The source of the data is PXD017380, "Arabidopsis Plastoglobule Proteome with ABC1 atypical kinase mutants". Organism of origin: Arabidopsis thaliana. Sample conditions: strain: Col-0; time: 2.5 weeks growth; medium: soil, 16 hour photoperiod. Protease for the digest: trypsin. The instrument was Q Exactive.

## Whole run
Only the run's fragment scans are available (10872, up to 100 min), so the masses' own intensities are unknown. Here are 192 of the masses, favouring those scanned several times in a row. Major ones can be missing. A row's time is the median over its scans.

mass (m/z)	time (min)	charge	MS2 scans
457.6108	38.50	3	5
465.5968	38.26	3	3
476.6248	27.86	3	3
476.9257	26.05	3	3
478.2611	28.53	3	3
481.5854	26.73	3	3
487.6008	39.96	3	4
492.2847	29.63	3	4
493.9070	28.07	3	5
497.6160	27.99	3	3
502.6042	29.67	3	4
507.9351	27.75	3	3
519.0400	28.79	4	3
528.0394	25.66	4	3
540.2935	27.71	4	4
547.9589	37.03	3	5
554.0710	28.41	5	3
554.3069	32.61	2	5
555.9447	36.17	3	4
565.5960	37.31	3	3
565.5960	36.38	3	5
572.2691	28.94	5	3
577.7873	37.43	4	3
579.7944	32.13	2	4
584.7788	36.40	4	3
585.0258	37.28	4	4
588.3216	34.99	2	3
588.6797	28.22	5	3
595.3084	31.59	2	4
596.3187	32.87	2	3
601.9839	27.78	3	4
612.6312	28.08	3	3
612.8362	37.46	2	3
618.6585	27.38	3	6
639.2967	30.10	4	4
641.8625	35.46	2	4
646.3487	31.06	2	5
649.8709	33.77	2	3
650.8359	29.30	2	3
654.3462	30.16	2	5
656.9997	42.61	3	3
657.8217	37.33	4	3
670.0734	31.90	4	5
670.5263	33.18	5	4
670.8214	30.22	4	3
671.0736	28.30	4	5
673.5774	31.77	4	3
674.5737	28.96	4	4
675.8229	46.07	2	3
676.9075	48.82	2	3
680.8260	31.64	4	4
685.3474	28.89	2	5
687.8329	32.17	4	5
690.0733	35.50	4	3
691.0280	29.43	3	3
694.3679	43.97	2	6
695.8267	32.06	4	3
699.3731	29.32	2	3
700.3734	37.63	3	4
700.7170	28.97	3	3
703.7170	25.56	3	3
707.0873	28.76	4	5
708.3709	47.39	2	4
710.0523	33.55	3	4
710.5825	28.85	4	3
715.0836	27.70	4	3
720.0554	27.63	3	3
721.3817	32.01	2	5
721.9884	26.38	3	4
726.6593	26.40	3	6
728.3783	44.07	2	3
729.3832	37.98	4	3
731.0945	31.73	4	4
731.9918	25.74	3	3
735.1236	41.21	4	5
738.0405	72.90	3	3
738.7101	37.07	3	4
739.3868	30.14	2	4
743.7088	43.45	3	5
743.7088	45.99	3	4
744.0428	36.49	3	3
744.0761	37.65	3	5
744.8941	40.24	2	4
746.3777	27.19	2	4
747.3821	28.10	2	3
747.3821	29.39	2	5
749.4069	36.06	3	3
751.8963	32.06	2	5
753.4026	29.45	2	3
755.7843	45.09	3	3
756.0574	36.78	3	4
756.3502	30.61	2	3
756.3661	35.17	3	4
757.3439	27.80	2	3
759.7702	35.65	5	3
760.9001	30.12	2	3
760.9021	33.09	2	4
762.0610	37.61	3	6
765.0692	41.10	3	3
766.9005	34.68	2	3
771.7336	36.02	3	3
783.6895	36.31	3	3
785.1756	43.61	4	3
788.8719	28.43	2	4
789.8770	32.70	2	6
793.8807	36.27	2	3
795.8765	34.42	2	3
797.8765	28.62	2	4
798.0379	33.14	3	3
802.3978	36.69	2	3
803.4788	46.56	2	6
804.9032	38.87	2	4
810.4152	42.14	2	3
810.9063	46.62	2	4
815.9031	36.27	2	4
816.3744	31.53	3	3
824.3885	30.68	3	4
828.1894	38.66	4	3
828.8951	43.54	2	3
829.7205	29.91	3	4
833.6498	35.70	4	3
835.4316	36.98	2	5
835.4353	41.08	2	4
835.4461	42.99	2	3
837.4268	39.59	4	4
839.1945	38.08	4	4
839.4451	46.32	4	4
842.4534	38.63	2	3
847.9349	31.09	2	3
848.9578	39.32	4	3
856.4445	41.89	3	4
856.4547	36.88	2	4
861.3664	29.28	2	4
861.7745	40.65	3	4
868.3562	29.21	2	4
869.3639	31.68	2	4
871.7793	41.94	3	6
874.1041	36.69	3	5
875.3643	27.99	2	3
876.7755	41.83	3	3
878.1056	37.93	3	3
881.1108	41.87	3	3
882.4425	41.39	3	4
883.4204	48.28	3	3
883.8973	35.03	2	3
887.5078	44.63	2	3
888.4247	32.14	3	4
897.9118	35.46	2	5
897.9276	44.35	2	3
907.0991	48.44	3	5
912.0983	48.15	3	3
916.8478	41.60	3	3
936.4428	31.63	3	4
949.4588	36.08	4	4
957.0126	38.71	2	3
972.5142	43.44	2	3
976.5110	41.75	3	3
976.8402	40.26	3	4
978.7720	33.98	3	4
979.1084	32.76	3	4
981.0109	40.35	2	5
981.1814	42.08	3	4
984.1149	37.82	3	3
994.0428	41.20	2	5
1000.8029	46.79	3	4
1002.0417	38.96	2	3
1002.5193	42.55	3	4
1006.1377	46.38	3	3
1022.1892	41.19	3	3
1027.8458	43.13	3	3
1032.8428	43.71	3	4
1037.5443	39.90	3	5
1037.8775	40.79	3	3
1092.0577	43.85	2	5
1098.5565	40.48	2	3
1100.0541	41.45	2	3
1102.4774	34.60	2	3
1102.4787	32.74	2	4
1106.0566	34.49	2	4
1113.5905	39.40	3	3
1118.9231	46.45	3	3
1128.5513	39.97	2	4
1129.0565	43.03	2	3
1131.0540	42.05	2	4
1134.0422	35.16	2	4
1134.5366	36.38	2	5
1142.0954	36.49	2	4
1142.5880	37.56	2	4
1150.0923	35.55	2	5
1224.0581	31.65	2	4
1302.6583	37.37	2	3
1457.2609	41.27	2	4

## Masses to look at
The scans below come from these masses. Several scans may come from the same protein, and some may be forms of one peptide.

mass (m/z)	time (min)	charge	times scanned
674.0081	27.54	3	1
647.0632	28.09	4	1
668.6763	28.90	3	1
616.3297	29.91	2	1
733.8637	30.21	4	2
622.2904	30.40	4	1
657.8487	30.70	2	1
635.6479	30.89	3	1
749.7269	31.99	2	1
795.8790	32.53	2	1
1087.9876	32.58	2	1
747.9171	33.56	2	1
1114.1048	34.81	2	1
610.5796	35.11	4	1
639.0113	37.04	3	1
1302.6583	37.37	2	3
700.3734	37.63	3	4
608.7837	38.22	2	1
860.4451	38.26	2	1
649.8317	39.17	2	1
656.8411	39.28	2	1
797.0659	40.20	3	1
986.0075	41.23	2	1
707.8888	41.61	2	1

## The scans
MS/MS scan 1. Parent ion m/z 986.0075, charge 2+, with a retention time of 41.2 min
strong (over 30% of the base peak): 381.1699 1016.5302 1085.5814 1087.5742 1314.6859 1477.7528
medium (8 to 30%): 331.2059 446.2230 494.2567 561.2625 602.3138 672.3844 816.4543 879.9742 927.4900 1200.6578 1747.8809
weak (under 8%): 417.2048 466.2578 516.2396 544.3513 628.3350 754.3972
Putative peptide: PDPAIYNLAAETLGVDPSK
Posterior probability: 99%
Protein: CBBY-like protein (CBBY, Q94K71)
Interpreted peaks: 381.1699 [b4], 446.2230 [y4], 494.2567 [b5], 602.3138 [y6], 816.4543 [y8], 879.9742 [y17^2], 927.4900 [y9-H2O], 1016.5302 [y10], 1087.5742 [y11], 1200.6578 [y12], 1314.6859 [y13], 1477.7528 [y14]

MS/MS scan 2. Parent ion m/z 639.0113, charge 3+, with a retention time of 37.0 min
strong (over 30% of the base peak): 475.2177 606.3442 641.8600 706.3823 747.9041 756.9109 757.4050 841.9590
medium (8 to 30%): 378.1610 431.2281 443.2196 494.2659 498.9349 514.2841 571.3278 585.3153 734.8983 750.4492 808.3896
Putative peptide: KKPDPAIYNLAAETLGVD
Posterior probability: 90%
Protein: CBBY-like protein (CBBY, Q94K71)
Interpreted peaks: 514.2841 [b9^2], 606.3442 [b11^2], 641.8600 [b12^2], 706.3823 [b13^2], 747.9041 [b14-H2O^2], 750.4492 [b7], 756.9109 [b14^2], 841.9590 [b16^2]

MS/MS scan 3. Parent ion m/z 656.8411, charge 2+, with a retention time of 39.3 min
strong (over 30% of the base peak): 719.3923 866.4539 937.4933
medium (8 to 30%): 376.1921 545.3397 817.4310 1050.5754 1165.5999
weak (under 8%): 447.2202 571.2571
Putative peptide: FDLAFC(+71.04)GSLLR
Posterior probability: 90%
Protein: CBBY-like protein (CBBY, Q94K71)
Interpreted peaks: 376.1921 [b3], 447.2202 [b4], 545.3397 [y5], 719.3923 [y6], 866.4539 [y7], 937.4933 [y8], 1050.5754 [y9], 1165.5999 [y10]

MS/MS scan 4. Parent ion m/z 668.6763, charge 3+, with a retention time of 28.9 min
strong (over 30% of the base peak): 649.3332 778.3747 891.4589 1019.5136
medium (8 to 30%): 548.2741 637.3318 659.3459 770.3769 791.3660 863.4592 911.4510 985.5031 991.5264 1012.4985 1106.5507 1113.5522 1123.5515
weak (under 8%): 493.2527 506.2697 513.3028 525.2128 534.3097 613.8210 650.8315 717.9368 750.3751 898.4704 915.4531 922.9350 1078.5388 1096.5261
Putative peptide: RLTYDEIQSKTYMEVK
Posterior probability: 99%
Protein: Oxygen-evolving enhancer protein 1-1, chloroplastic (PSBO1, P23321) (or a close relative)
Interpreted peaks: 493.2527 [y8^2], 506.2697 [y4], 534.3097 [b4], 548.2741 [y9-H2O^2], 613.8210 [y10^2], 649.3332 [b5], 659.3459 [b11-H2O^2], 750.3751 [a6], 770.3769 [y6], 778.3747 [b6], 863.4592 [a7], 891.4589 [b7], 898.4704 [y7], 915.4531 [y15-H2O^2], 985.5031 [y8], 991.5264 [a8], 1019.5136 [b8], 1096.5261 [y9-NH3], 1106.5507 [b9], 1113.5522 [y9]

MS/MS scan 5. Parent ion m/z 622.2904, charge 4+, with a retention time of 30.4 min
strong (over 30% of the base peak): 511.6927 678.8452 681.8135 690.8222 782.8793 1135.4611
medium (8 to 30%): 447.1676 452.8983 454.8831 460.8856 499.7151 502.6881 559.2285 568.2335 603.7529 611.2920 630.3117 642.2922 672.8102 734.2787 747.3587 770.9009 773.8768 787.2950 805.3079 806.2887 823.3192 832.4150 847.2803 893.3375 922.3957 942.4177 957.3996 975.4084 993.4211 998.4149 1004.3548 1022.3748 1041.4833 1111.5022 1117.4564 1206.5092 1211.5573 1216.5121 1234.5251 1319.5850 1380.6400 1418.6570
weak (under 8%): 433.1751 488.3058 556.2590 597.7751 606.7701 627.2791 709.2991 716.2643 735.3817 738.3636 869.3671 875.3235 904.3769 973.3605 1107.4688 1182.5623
Putative peptide: GGSTGYDNAVALPAGGRGDEEELVK and an aluminium ion in place of three protons (+23.958 Da), position not fixed by the fragments
Posterior probability: 40%
Protein: Oxygen-evolving enhancer protein 1-1, chloroplastic (PSBO1, P23321), if the peptide is right
Interpreted peaks: 460.8856 [y13^3], 488.3058 [y4], 597.7751 [y11-H2O^2], 606.7701 [y11^2], 642.2922 [y12^2], 681.8135 [y13-H2O^2], 690.8222 [y13^2], 734.2787 [b8-H2O], 738.3636 [y14-H2O^2], 747.3587 [y14^2], 773.8768 [y15-H2O^2], 782.8793 [y15^2], 805.3079 [b9-H2O], 806.2887 [b9-NH3], 823.3192 [b9], 832.4150 [y16^2], 904.3769 [b10-H2O], 922.3957 [b10], 942.4177 [y8], 975.4084 [b11-H2O], 993.4211 [b11], 1380.6400 [y13]

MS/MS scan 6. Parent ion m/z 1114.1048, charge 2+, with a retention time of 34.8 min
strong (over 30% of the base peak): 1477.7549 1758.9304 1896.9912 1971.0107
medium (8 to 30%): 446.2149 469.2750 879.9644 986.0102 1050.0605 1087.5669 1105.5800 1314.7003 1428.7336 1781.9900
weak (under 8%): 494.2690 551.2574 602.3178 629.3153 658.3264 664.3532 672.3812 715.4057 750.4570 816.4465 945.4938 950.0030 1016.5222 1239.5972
Compared with scan 1, the neutral mass is about 256.19 Da heavier. The peaks in common include that scan's y6, y8, y10, y11, y13, y14 and y17^2. Moved by the same mass: scan 1's b5 to 750.4570 (b7 here).
Putative peptide: KKPDPAIYNLAAETLGVDPSK
Posterior probability: 99%
Protein: CBBY-like protein (CBBY, Q94K71)
Interpreted peaks: 469.2750 [b4], 602.3178 [y6], 715.4057 [y7], 750.4570 [b7], 816.4465 [y8], 879.9644 [y17^2], 945.4938 [y9], 986.0102 [y19^2], 1016.5222 [y10], 1050.0605 [y20^2], 1087.5669 [y11], 1105.5800 [parent-NH3^2], 1314.7003 [y13], 1477.7549 [y14], 1758.9304 [y17], 1781.9900 [b17], 1896.9912 [b18], 1971.0107 [y19]

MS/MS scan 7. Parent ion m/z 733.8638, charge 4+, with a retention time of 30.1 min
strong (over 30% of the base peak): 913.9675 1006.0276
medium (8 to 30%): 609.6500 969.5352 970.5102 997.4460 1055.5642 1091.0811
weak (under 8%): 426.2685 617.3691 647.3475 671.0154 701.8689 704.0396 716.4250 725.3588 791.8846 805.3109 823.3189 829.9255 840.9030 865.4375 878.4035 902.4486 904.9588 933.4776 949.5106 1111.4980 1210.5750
Putative peptide: GGSTGYDNAVALPAGGRGDEEELVKENVK
Posterior probability: 90%
Protein: Oxygen-evolving enhancer protein 1-1, chloroplastic (PSBO1, P23321)
Interpreted peaks: 609.6500 [y17^3], 617.3691 [y5], 647.3475 [y18^3], 671.0154 [y19^3], 704.0396 [y20^3], 716.4250 [y6], 805.3109 [b9-H2O], 823.3189 [b9], 829.9255 [y15^2], 865.4375 [y16^2], 904.9588 [y17-H2O^2], 913.9675 [y17^2], 970.5102 [y18^2], 1006.0276 [y19^2], 1055.5642 [y20^2], 1091.0811 [y21^2]

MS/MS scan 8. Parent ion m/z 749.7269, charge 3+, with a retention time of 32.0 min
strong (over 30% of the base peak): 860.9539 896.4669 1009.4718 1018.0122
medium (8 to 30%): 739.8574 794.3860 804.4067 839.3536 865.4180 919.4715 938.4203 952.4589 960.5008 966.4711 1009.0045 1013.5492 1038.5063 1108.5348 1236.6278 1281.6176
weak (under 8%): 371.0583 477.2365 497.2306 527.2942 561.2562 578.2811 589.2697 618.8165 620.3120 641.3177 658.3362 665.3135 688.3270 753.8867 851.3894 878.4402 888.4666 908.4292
Putative peptide: LVDQALTNGVKVAVC(+71.04)STSNEK
Posterior probability: 90%
Protein: CBBY-like protein (CBBY, Q94K71)
Interpreted peaks: 477.2365 [y4], 561.2562 [y5-NH3], 578.2811 [y5], 618.8165 [y11^2], 665.3135 [y6], 753.8867 [y14^2], 804.4067 [y15^2], 839.3536 [y7], 860.9539 [y16^2], 896.4669 [y17^2], 938.4203 [y8], 960.5008 [y18^2], 1009.0045 [y19-H2O^2], 1009.4718 [y9], 1018.0122 [y19^2], 1108.5348 [y10], 1236.6278 [y11]

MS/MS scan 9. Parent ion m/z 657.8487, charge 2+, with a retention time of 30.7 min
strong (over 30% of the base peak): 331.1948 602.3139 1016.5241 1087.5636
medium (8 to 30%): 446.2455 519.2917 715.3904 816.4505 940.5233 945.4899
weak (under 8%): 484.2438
Relative to scan 1, this peptide measures about 656.32 Da lighter. The peaks in common include scan 1's y6, y8, y10 and y11.
Putative peptide: NLAAETLGVDPSK
Posterior probability: 99%
Protein: CBBY-like protein (CBBY, Q94K71)
Interpreted peaks: 331.1948 [y3], 602.3139 [y6], 715.3904 [y7], 816.4505 [y8], 945.4899 [y9], 1016.5241 [y10], 1087.5636 [y11]

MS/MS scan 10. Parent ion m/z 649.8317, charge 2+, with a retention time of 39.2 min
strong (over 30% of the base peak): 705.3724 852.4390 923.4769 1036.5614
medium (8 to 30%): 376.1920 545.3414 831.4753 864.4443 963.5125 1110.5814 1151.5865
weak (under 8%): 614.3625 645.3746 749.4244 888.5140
Against scan 3, this peptide measures about 14.02 Da lighter. Shared peaks include scan 3's y5. Shifted by that mass: scan 3's y6 to 705.3724, y7 to 852.4390, y8 to 923.4769, y9 to 1036.5614, y10 to 1151.5865.
Putative peptide: FDLAFC(+57.02)GSLLR
Posterior probability: 99%
Protein: CBBY-like protein (CBBY, Q94K71)
Interpreted peaks: 545.3414 [y5], 705.3724 [y6], 852.4390 [y7], 923.4769 [y8], 1036.5614 [y9], 1151.5865 [y10]
Probably co-isolated: SVFVDNIDFLK [z=2] - 749.4244 [y6], 864.4443 [y7], 963.5125 [y8], 1110.5814 [y9]

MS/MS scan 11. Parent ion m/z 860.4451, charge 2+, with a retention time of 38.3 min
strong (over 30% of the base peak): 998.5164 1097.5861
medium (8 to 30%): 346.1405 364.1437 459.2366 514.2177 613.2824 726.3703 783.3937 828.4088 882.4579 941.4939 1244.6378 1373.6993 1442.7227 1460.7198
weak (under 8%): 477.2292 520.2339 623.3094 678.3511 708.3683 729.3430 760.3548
Putative peptide: SKPETGEVIGVFESLQ
Posterior probability: 99%
Protein: Oxygen-evolving enhancer protein 1-1, chloroplastic (PSBO1, P23321) (or a close relative)
Interpreted peaks: 514.2177 [int(PETGE)], 613.2824 [int(PETGEV)], 623.3094 [y5], 678.3511 [b13-H2O^2], 729.3430 [b7], 828.4088 [b8], 941.4939 [b9], 998.5164 [b10], 1097.5861 [b11], 1244.6378 [b12], 1373.6993 [b13], 1442.7227 [b14-H2O], 1460.7198 [b14]

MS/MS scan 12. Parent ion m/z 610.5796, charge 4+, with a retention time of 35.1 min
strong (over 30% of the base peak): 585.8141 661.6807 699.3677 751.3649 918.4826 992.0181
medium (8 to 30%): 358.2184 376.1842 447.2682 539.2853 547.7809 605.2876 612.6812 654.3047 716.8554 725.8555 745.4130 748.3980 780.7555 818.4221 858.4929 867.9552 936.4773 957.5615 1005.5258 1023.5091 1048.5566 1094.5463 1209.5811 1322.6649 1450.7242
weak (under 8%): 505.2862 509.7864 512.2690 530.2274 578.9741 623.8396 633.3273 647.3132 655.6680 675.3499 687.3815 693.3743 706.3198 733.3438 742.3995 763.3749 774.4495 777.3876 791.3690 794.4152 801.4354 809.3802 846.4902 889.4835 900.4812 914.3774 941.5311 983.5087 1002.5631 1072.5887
Putative peptide: VPFLFTVK(+57.02)QLDASGKPDSFTGK
Posterior probability: 90%
Protein: Oxygen-evolving enhancer protein 1-1, chloroplastic (PSBO1, P23321)
Interpreted peaks: 376.1842 [y7^2], 505.2862 [int(PFLF)], 512.2690 [y10^2], 539.2853 [y5], 547.7809 [y11^2], 578.9741 [y16^3], 585.8141 [y21^4], 605.2876 [y12^2], 654.3047 [y6], 661.6807 [y18^3], 687.3815 [b6-H2O], 699.3677 [y19^3], 716.8554 [y14-H2O^2], 725.8555 [y14^2], 733.3438 [y7-H2O], 748.3980 [y20^3], 751.3649 [y7], 780.7555 [y21^3], 818.4221 [y15^2], 867.9552 [y16^2], 918.4826 [y17^2], 936.4773 [y9], 983.5087 [y18-NH3^2], 992.0181 [y18^2], 1023.5091 [y10], 1048.5566 [y19^2], 1094.5463 [y11], 1209.5811 [y12], 1322.6649 [y13], 1450.7242 [y14]

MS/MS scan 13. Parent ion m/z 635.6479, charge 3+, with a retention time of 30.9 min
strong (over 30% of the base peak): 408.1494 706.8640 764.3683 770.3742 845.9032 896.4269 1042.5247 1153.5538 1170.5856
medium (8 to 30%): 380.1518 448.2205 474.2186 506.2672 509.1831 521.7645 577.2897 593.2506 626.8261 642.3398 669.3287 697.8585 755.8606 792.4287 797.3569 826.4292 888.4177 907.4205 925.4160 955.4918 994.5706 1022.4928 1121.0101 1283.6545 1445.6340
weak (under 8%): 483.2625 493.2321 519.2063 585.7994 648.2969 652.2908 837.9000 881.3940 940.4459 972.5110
Putative peptide: LTYDEIQSK(+57.02)TYMEVK
Posterior probability: 90%
Protein: Oxygen-evolving enhancer protein 1-1, chloroplastic (PSBO1, P23321) (or a close relative)
Interpreted peaks: 493.2321 [b4], 506.2672 [y4], 521.7645 [y8^2], 577.2897 [y9-NH3^2], 585.7994 [y9^2], 642.3398 [y10^2], 652.2908 [y5-NH3], 669.3287 [y5], 697.8585 [y11-H2O^2], 706.8640 [y11^2], 755.8606 [y12-NH3^2], 764.3683 [y12^2], 770.3742 [y6], 845.9032 [y13^2], 896.4269 [y14^2], 955.4918 [y7], 1042.5247 [y8], 1153.5538 [y9-NH3], 1170.5856 [y9], 1283.6545 [y10]

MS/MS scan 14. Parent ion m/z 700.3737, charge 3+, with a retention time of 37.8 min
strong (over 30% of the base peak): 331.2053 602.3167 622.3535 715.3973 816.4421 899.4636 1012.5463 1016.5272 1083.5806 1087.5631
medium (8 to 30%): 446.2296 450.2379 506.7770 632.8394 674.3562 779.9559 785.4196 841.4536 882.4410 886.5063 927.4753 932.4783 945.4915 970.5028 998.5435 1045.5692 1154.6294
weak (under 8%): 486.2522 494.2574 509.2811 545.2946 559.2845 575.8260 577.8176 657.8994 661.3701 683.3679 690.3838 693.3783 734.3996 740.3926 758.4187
Compared with scan 6, the neutral mass is about 128.10 Da lighter. Recurring here: scan 6's y6, y7, y8, y9, y10 and y11. Moved by the same mass: scan 6's b7 to 622.3535 (b6 here).
Putative peptide: KPDPAIYNLAAETLGVDPSK
Posterior probability: 99%
Protein: CBBY-like protein (CBBY, Q94K71)
Interpreted peaks: 446.2296 [y4], 450.2379 [b8^2], 506.7770 [b9^2], 509.2811 [b5], 545.2946 [y5], 559.2845 [int(PAIYN)], 577.8176 [b11^2], 602.3167 [y6], 622.3535 [b6], 715.3973 [y7], 740.3926 [b14-H2O^2], 785.4196 [b7], 816.4421 [y8], 882.4410 [b8-NH3], 899.4636 [b8], 927.4753 [y9-H2O], 945.4915 [y9], 1012.5463 [b9], 1016.5272 [y10], 1083.5806 [b10], 1087.5631 [y11], 1154.6294 [b11]

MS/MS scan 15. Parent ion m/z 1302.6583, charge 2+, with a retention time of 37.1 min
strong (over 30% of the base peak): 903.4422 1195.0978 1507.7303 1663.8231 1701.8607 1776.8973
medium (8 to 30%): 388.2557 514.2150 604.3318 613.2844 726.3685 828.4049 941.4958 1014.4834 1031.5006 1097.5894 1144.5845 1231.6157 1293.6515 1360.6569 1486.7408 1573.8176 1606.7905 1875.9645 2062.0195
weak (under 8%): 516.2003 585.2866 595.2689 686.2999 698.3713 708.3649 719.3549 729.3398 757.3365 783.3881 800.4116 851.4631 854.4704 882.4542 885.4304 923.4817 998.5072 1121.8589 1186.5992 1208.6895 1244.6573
Against scan 11, the neutral mass is about 884.43 Da heavier. The peaks in common include scan 11's b7, b8, b9, b10, b11 and b12. Shifted by that mass: scan 11's y5 to 1507.7303 (y14 here).
Putative peptide: SKPETGEVIGVFESLQPSDTDLGAK
Posterior probability: 99%
Protein: Oxygen-evolving enhancer protein 1-1, chloroplastic (PSBO1, P23321) (or a close relative)
Interpreted peaks: 388.2557 [y4], 514.2150 [int(PETGE)], 604.3318 [y6], 613.2844 [int(PETGEV)], 719.3549 [y7], 729.3398 [b7], 800.4116 [a8], 828.4049 [b8], 885.4304 [y9-H2O], 903.4422 [y9], 923.4817 [b9-H2O], 941.4958 [b9], 998.5072 [b10], 1014.4834 [y10-NH3], 1031.5006 [y10], 1097.5894 [b11], 1144.5845 [y11], 1186.5992 [y23-NH3^2], 1195.0978 [y23^2], 1231.6157 [y12], 1244.6573 [b12], 1293.6515 [parent-H2O^2], 1360.6569 [y13], 1507.7303 [y14], 1573.8176 [b15], 1606.7905 [y15], 1663.8231 [y16], 1701.8607 [b16], 1776.8973 [y17], 1875.9645 [y18], 2062.0195 [y20]

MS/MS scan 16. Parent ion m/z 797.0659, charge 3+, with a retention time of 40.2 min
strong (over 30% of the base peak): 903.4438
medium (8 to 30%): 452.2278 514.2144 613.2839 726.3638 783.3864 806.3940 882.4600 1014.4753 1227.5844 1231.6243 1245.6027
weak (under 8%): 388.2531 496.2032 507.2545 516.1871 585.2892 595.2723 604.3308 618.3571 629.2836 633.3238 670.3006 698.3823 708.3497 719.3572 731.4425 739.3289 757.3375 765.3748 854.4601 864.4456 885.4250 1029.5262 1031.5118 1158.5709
Relative to scan 15, the neutral mass is about 215.13 Da lighter. Shared peaks include that scan's y4, y6, y7, y9, y10 and y12. Shifted by that mass: that scan's b7 to 514.2144 (b5 here), b8 to 613.2839 (b6 here), b9 to 726.3638 (b7 here), b10 to 783.3864 (b8 here), b11 to 882.4600 (b9 here).
Putative peptide: PETGEVIGVFESLQPSDTDLGAK
Posterior probability: 99%
Protein: Oxygen-evolving enhancer protein 1-1, chloroplastic (PSBO1, P23321) (or a close relative)
Interpreted peaks: 388.2531 [y4], 452.2278 [y9^2], 496.2032 [b5-H2O], 507.2545 [y10-H2O^2], 514.2144 [b5], 585.2892 [a6], 595.2723 [b6-H2O], 604.3308 [y6], 613.2839 [b6], 629.2836 [int(PSDTDL)], 708.3497 [b7-H2O], 719.3572 [y7], 726.3638 [b7], 765.3748 [b8-H2O], 783.3864 [b8], 806.3940 [y8], 854.4601 [a9], 864.4456 [b9-H2O], 882.4600 [b9], 885.4250 [y9-H2O], 903.4438 [y9], 1014.4753 [y10-NH3], 1029.5262 [b10], 1031.5118 [y10], 1158.5709 [b11], 1227.5844 [b12-H2O], 1231.6243 [y12], 1245.6027 [b12]

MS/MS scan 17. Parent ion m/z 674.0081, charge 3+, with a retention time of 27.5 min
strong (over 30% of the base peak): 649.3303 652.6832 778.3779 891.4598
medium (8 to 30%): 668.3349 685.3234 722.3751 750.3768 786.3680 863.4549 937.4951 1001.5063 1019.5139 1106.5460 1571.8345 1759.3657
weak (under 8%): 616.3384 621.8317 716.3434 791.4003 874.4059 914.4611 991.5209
Compared with scan 4, the neutral mass is about 16.00 Da heavier. Shared peaks include that scan's b5, b6, b7, b8 and b9. Moved by the same mass, divided by the ion's charge: scan 4's y6 to 786.3680, y7 to 914.4611, y8 to 1001.5063, y10^2 to 621.8317.
Putative peptide: RLTYDEIQSKTYM(+15.99)EVK
Posterior probability: 90%
Protein: Oxygen-evolving enhancer protein 1-1, chloroplastic (PSBO1, P23321) (or a close relative)
Interpreted peaks: 621.8317 [y10^2], 649.3303 [b5], 668.3349 [parent-NH3^3], 685.3234 [y5], 722.3751 [y6-CH4SO], 750.3768 [a6], 778.3779 [b6], 786.3680 [y6], 891.4598 [b7], 914.4611 [y7], 937.4951 [y8-CH4SO], 991.5209 [a8], 1001.5063 [y8], 1019.5139 [b8], 1106.5460 [b9]

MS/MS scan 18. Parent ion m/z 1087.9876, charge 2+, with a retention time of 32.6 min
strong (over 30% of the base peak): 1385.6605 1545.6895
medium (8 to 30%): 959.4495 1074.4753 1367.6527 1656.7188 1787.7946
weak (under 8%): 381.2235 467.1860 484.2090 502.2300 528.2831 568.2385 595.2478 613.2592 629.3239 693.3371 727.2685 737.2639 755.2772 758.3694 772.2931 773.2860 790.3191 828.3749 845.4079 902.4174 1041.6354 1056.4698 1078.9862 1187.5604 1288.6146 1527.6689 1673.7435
Putative peptide: GTGTANQC(+57.02)PTIDGGSETFSFK
Posterior probability: 99%
Protein: Oxygen-evolving enhancer protein 1-1, chloroplastic (PSBO1, P23321) (or a close relative)
Interpreted peaks: 484.2090 [b6-H2O], 502.2300 [b6], 528.2831 [y4], 613.2592 [b7-NH3], 629.3239 [y5], 693.3371 [y13^2], 758.3694 [y6], 772.2931 [b8-H2O], 773.2860 [b8-NH3], 790.3191 [b8], 828.3749 [y7-NH3], 845.4079 [y7], 902.4174 [y8], 959.4495 [y9], 1056.4698 [y10-H2O], 1074.4753 [y10], 1078.9862 [parent-H2O^2], 1187.5604 [y11], 1288.6146 [y12], 1367.6527 [y13-H2O], 1385.6605 [y13], 1527.6689 [y14-H2O], 1545.6895 [y14], 1656.7188 [y15-NH3], 1673.7435 [y15], 1787.7946 [y16]

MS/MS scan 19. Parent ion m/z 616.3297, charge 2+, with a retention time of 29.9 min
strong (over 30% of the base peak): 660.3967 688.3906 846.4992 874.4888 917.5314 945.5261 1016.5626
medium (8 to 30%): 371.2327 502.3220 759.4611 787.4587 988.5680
Putative peptide: NTAASVGEIT(+27.99)LK
Posterior probability: 80%
Protein: Oxygen-evolving enhancer protein 1-1, chloroplastic (PSBO1, P23321) (or a close relative), if the peptide is right
Interpreted peaks: 371.2327 [y3-H2O], 502.3220 [y4], 688.3906 [y6], 787.4587 [y7], 874.4888 [y8], 945.5261 [y9], 1016.5626 [y10]

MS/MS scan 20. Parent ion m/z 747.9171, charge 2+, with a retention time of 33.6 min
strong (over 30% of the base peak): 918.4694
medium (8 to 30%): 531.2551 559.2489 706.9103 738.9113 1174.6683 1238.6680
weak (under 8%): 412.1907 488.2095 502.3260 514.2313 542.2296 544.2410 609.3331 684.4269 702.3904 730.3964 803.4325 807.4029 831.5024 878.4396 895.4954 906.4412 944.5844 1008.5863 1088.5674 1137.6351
Putative peptide: QKTELFM(+15.99)VLIEK
Posterior probability: 90%
Protein: CBBY-like protein (CBBY, Q94K71)
Interpreted peaks: 502.3260 [y4], 738.9113 [parent-H2O^2], 831.5024 [y7-CH4SO], 895.4954 [y7], 944.5844 [y8-CH4SO], 1008.5863 [y8], 1088.5674 [b9-H2O], 1137.6351 [y9], 1238.6680 [y10]

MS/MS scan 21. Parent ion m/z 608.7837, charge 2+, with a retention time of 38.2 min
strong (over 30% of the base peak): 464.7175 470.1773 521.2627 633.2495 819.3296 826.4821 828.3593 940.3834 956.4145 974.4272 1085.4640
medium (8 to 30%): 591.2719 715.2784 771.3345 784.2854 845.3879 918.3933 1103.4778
Putative peptide: no confident match

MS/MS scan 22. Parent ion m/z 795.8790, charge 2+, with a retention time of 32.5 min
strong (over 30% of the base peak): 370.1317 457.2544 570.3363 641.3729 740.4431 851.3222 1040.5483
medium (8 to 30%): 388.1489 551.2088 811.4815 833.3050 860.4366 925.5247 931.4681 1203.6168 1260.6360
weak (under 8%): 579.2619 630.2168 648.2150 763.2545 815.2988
Putative peptide: GGS(+27.99)TGYDNAVALPAGGR
Posterior probability: 35%
Other contenders: (+27.99)-GGSTGYDNAVALPAGGR [35%]; GGST(+27.99)GYDNAVALPAGGR [20%]
The fragments leave the site open.
Protein: Oxygen-evolving enhancer protein 1-1, chloroplastic (PSBO1, P23321) (or a close relative)
Interpreted peaks, taking the likeliest candidate: 370.1317 [b5-H2O], 388.1489 [b5], 457.2544 [y5], 551.2088 [b6], 570.3363 [y6], 641.3729 [y7], 740.4431 [y8], 763.2545 [b8-NH3], 811.4815 [y9], 833.3050 [b9-H2O], 851.3222 [b9], 925.5247 [y10], 1040.5483 [y11], 1203.6168 [y12], 1260.6360 [y13]

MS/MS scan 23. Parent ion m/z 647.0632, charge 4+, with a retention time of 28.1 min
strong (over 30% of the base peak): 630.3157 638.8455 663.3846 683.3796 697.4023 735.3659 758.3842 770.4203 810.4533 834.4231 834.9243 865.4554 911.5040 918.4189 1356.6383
Putative peptide: KGTGTANQC(+57.02)PTIDGGSETFSFKPGK
Posterior probability: 90%
Protein: Oxygen-evolving enhancer protein 1-1, chloroplastic (PSBO1, P23321)
Interpreted peaks: 630.3157 [b7], 663.3846 [y6], 735.3659 [y14^2], 758.3842 [b8], 810.4533 [y7], 834.4231 [y16^2], 834.9243 [y16^2 iso1], 911.5040 [y8], 918.4189 [b9], 1356.6383 [y13]

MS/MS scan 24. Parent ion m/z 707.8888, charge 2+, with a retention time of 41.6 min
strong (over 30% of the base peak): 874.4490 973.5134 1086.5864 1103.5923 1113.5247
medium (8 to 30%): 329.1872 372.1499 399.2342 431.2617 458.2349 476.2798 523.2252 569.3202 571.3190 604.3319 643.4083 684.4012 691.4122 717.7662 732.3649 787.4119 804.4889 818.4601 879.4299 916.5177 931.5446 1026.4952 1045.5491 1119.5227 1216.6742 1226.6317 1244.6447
Putative peptide: AVSAIVSCLLGPER
Posterior probability: 99%
Protein: CBBY-like protein (CBBY, Q94K71)
Interpreted peaks: 329.1872 [b4], 458.2349 [y4], 571.3190 [y5], 684.4012 [y6], 787.4119 [y7], 874.4490 [y8], 973.5134 [y9], 1086.5864 [y10]

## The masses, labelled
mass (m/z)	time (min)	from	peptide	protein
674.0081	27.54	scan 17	RLTYDEIQSKTYM(+15.99)EVK	PSBO1 (or a close relative)
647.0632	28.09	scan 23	KGTGTANQC(+57.02)PTIDGGSETFSFKPGK	PSBO1
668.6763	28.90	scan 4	RLTYDEIQSKTYMEVK	PSBO1 (or a close relative)
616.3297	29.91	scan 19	NTAASVGEIT(+27.99)LK (uncertain)	PSBO1 (or a close relative), if the peptide is right
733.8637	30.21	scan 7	GGSTGYDNAVALPAGGRGDEEELVKENVK	PSBO1
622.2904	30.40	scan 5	GGSTGYDNAVALPAGGRGDEEELVK, carrying an aluminium ion in place of three protons (+23.958 Da) at an undetermined site (only a guess)	PSBO1, if the peptide is right
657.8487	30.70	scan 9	NLAAETLGVDPSK	CBBY
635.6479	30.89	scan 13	LTYDEIQSK(+57.02)TYMEVK	PSBO1 (or a close relative)
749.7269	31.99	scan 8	LVDQALTNGVKVAVC(+71.04)STSNEK	CBBY
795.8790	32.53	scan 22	GGS(+27.99)TGYDNAVALPAGGR (site uncertain)	PSBO1 (or a close relative)
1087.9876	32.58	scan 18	GTGTANQC(+57.02)PTIDGGSETFSFK	PSBO1 (or a close relative)
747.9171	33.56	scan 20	QKTELFM(+15.99)VLIEK	CBBY
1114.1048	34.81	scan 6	KKPDPAIYNLAAETLGVDPSK	CBBY
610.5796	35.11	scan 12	VPFLFTVK(+57.02)QLDASGKPDSFTGK	PSBO1
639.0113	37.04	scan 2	KKPDPAIYNLAAETLGVD	CBBY
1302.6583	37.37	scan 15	SKPETGEVIGVFESLQPSDTDLGAK	PSBO1 (or a close relative)
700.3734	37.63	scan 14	KPDPAIYNLAAETLGVDPSK	CBBY
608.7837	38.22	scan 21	not assigned	-
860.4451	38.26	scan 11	SKPETGEVIGVFESLQ	PSBO1 (or a close relative)
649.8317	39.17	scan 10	FDLAFC(+57.02)GSLLR	CBBY
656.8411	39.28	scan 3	FDLAFC(+71.04)GSLLR	CBBY
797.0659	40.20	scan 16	PETGEVIGVFESLQPSDTDLGAK	PSBO1 (or a close relative)
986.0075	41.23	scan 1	PDPAIYNLAAETLGVDPSK	CBBY
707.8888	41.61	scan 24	AVSAIVSCLLGPER	CBBY

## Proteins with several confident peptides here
- Scans 1, 2, 3, 6, 8, 9, 10, 14, 20 and 24: 9 peptides of CBBY-like protein (CBBY, Q94K71). These scans cover residues 160-171, 183-217, 232-252 and 304-314 of its 319 residues.
- Scans 4, 7, 11, 12, 13, 15, 16, 17, 18, 22 and 23: 10 peptides of Oxygen-evolving enhancer protein 1-1, chloroplastic (PSBO1, P23321). These scans cover residues 91-130, 209-230, 248-276 and 292-316 of its 332 residues. 7 of the peptides could also come from a close relative. Scans 5 and 19 may belong here too.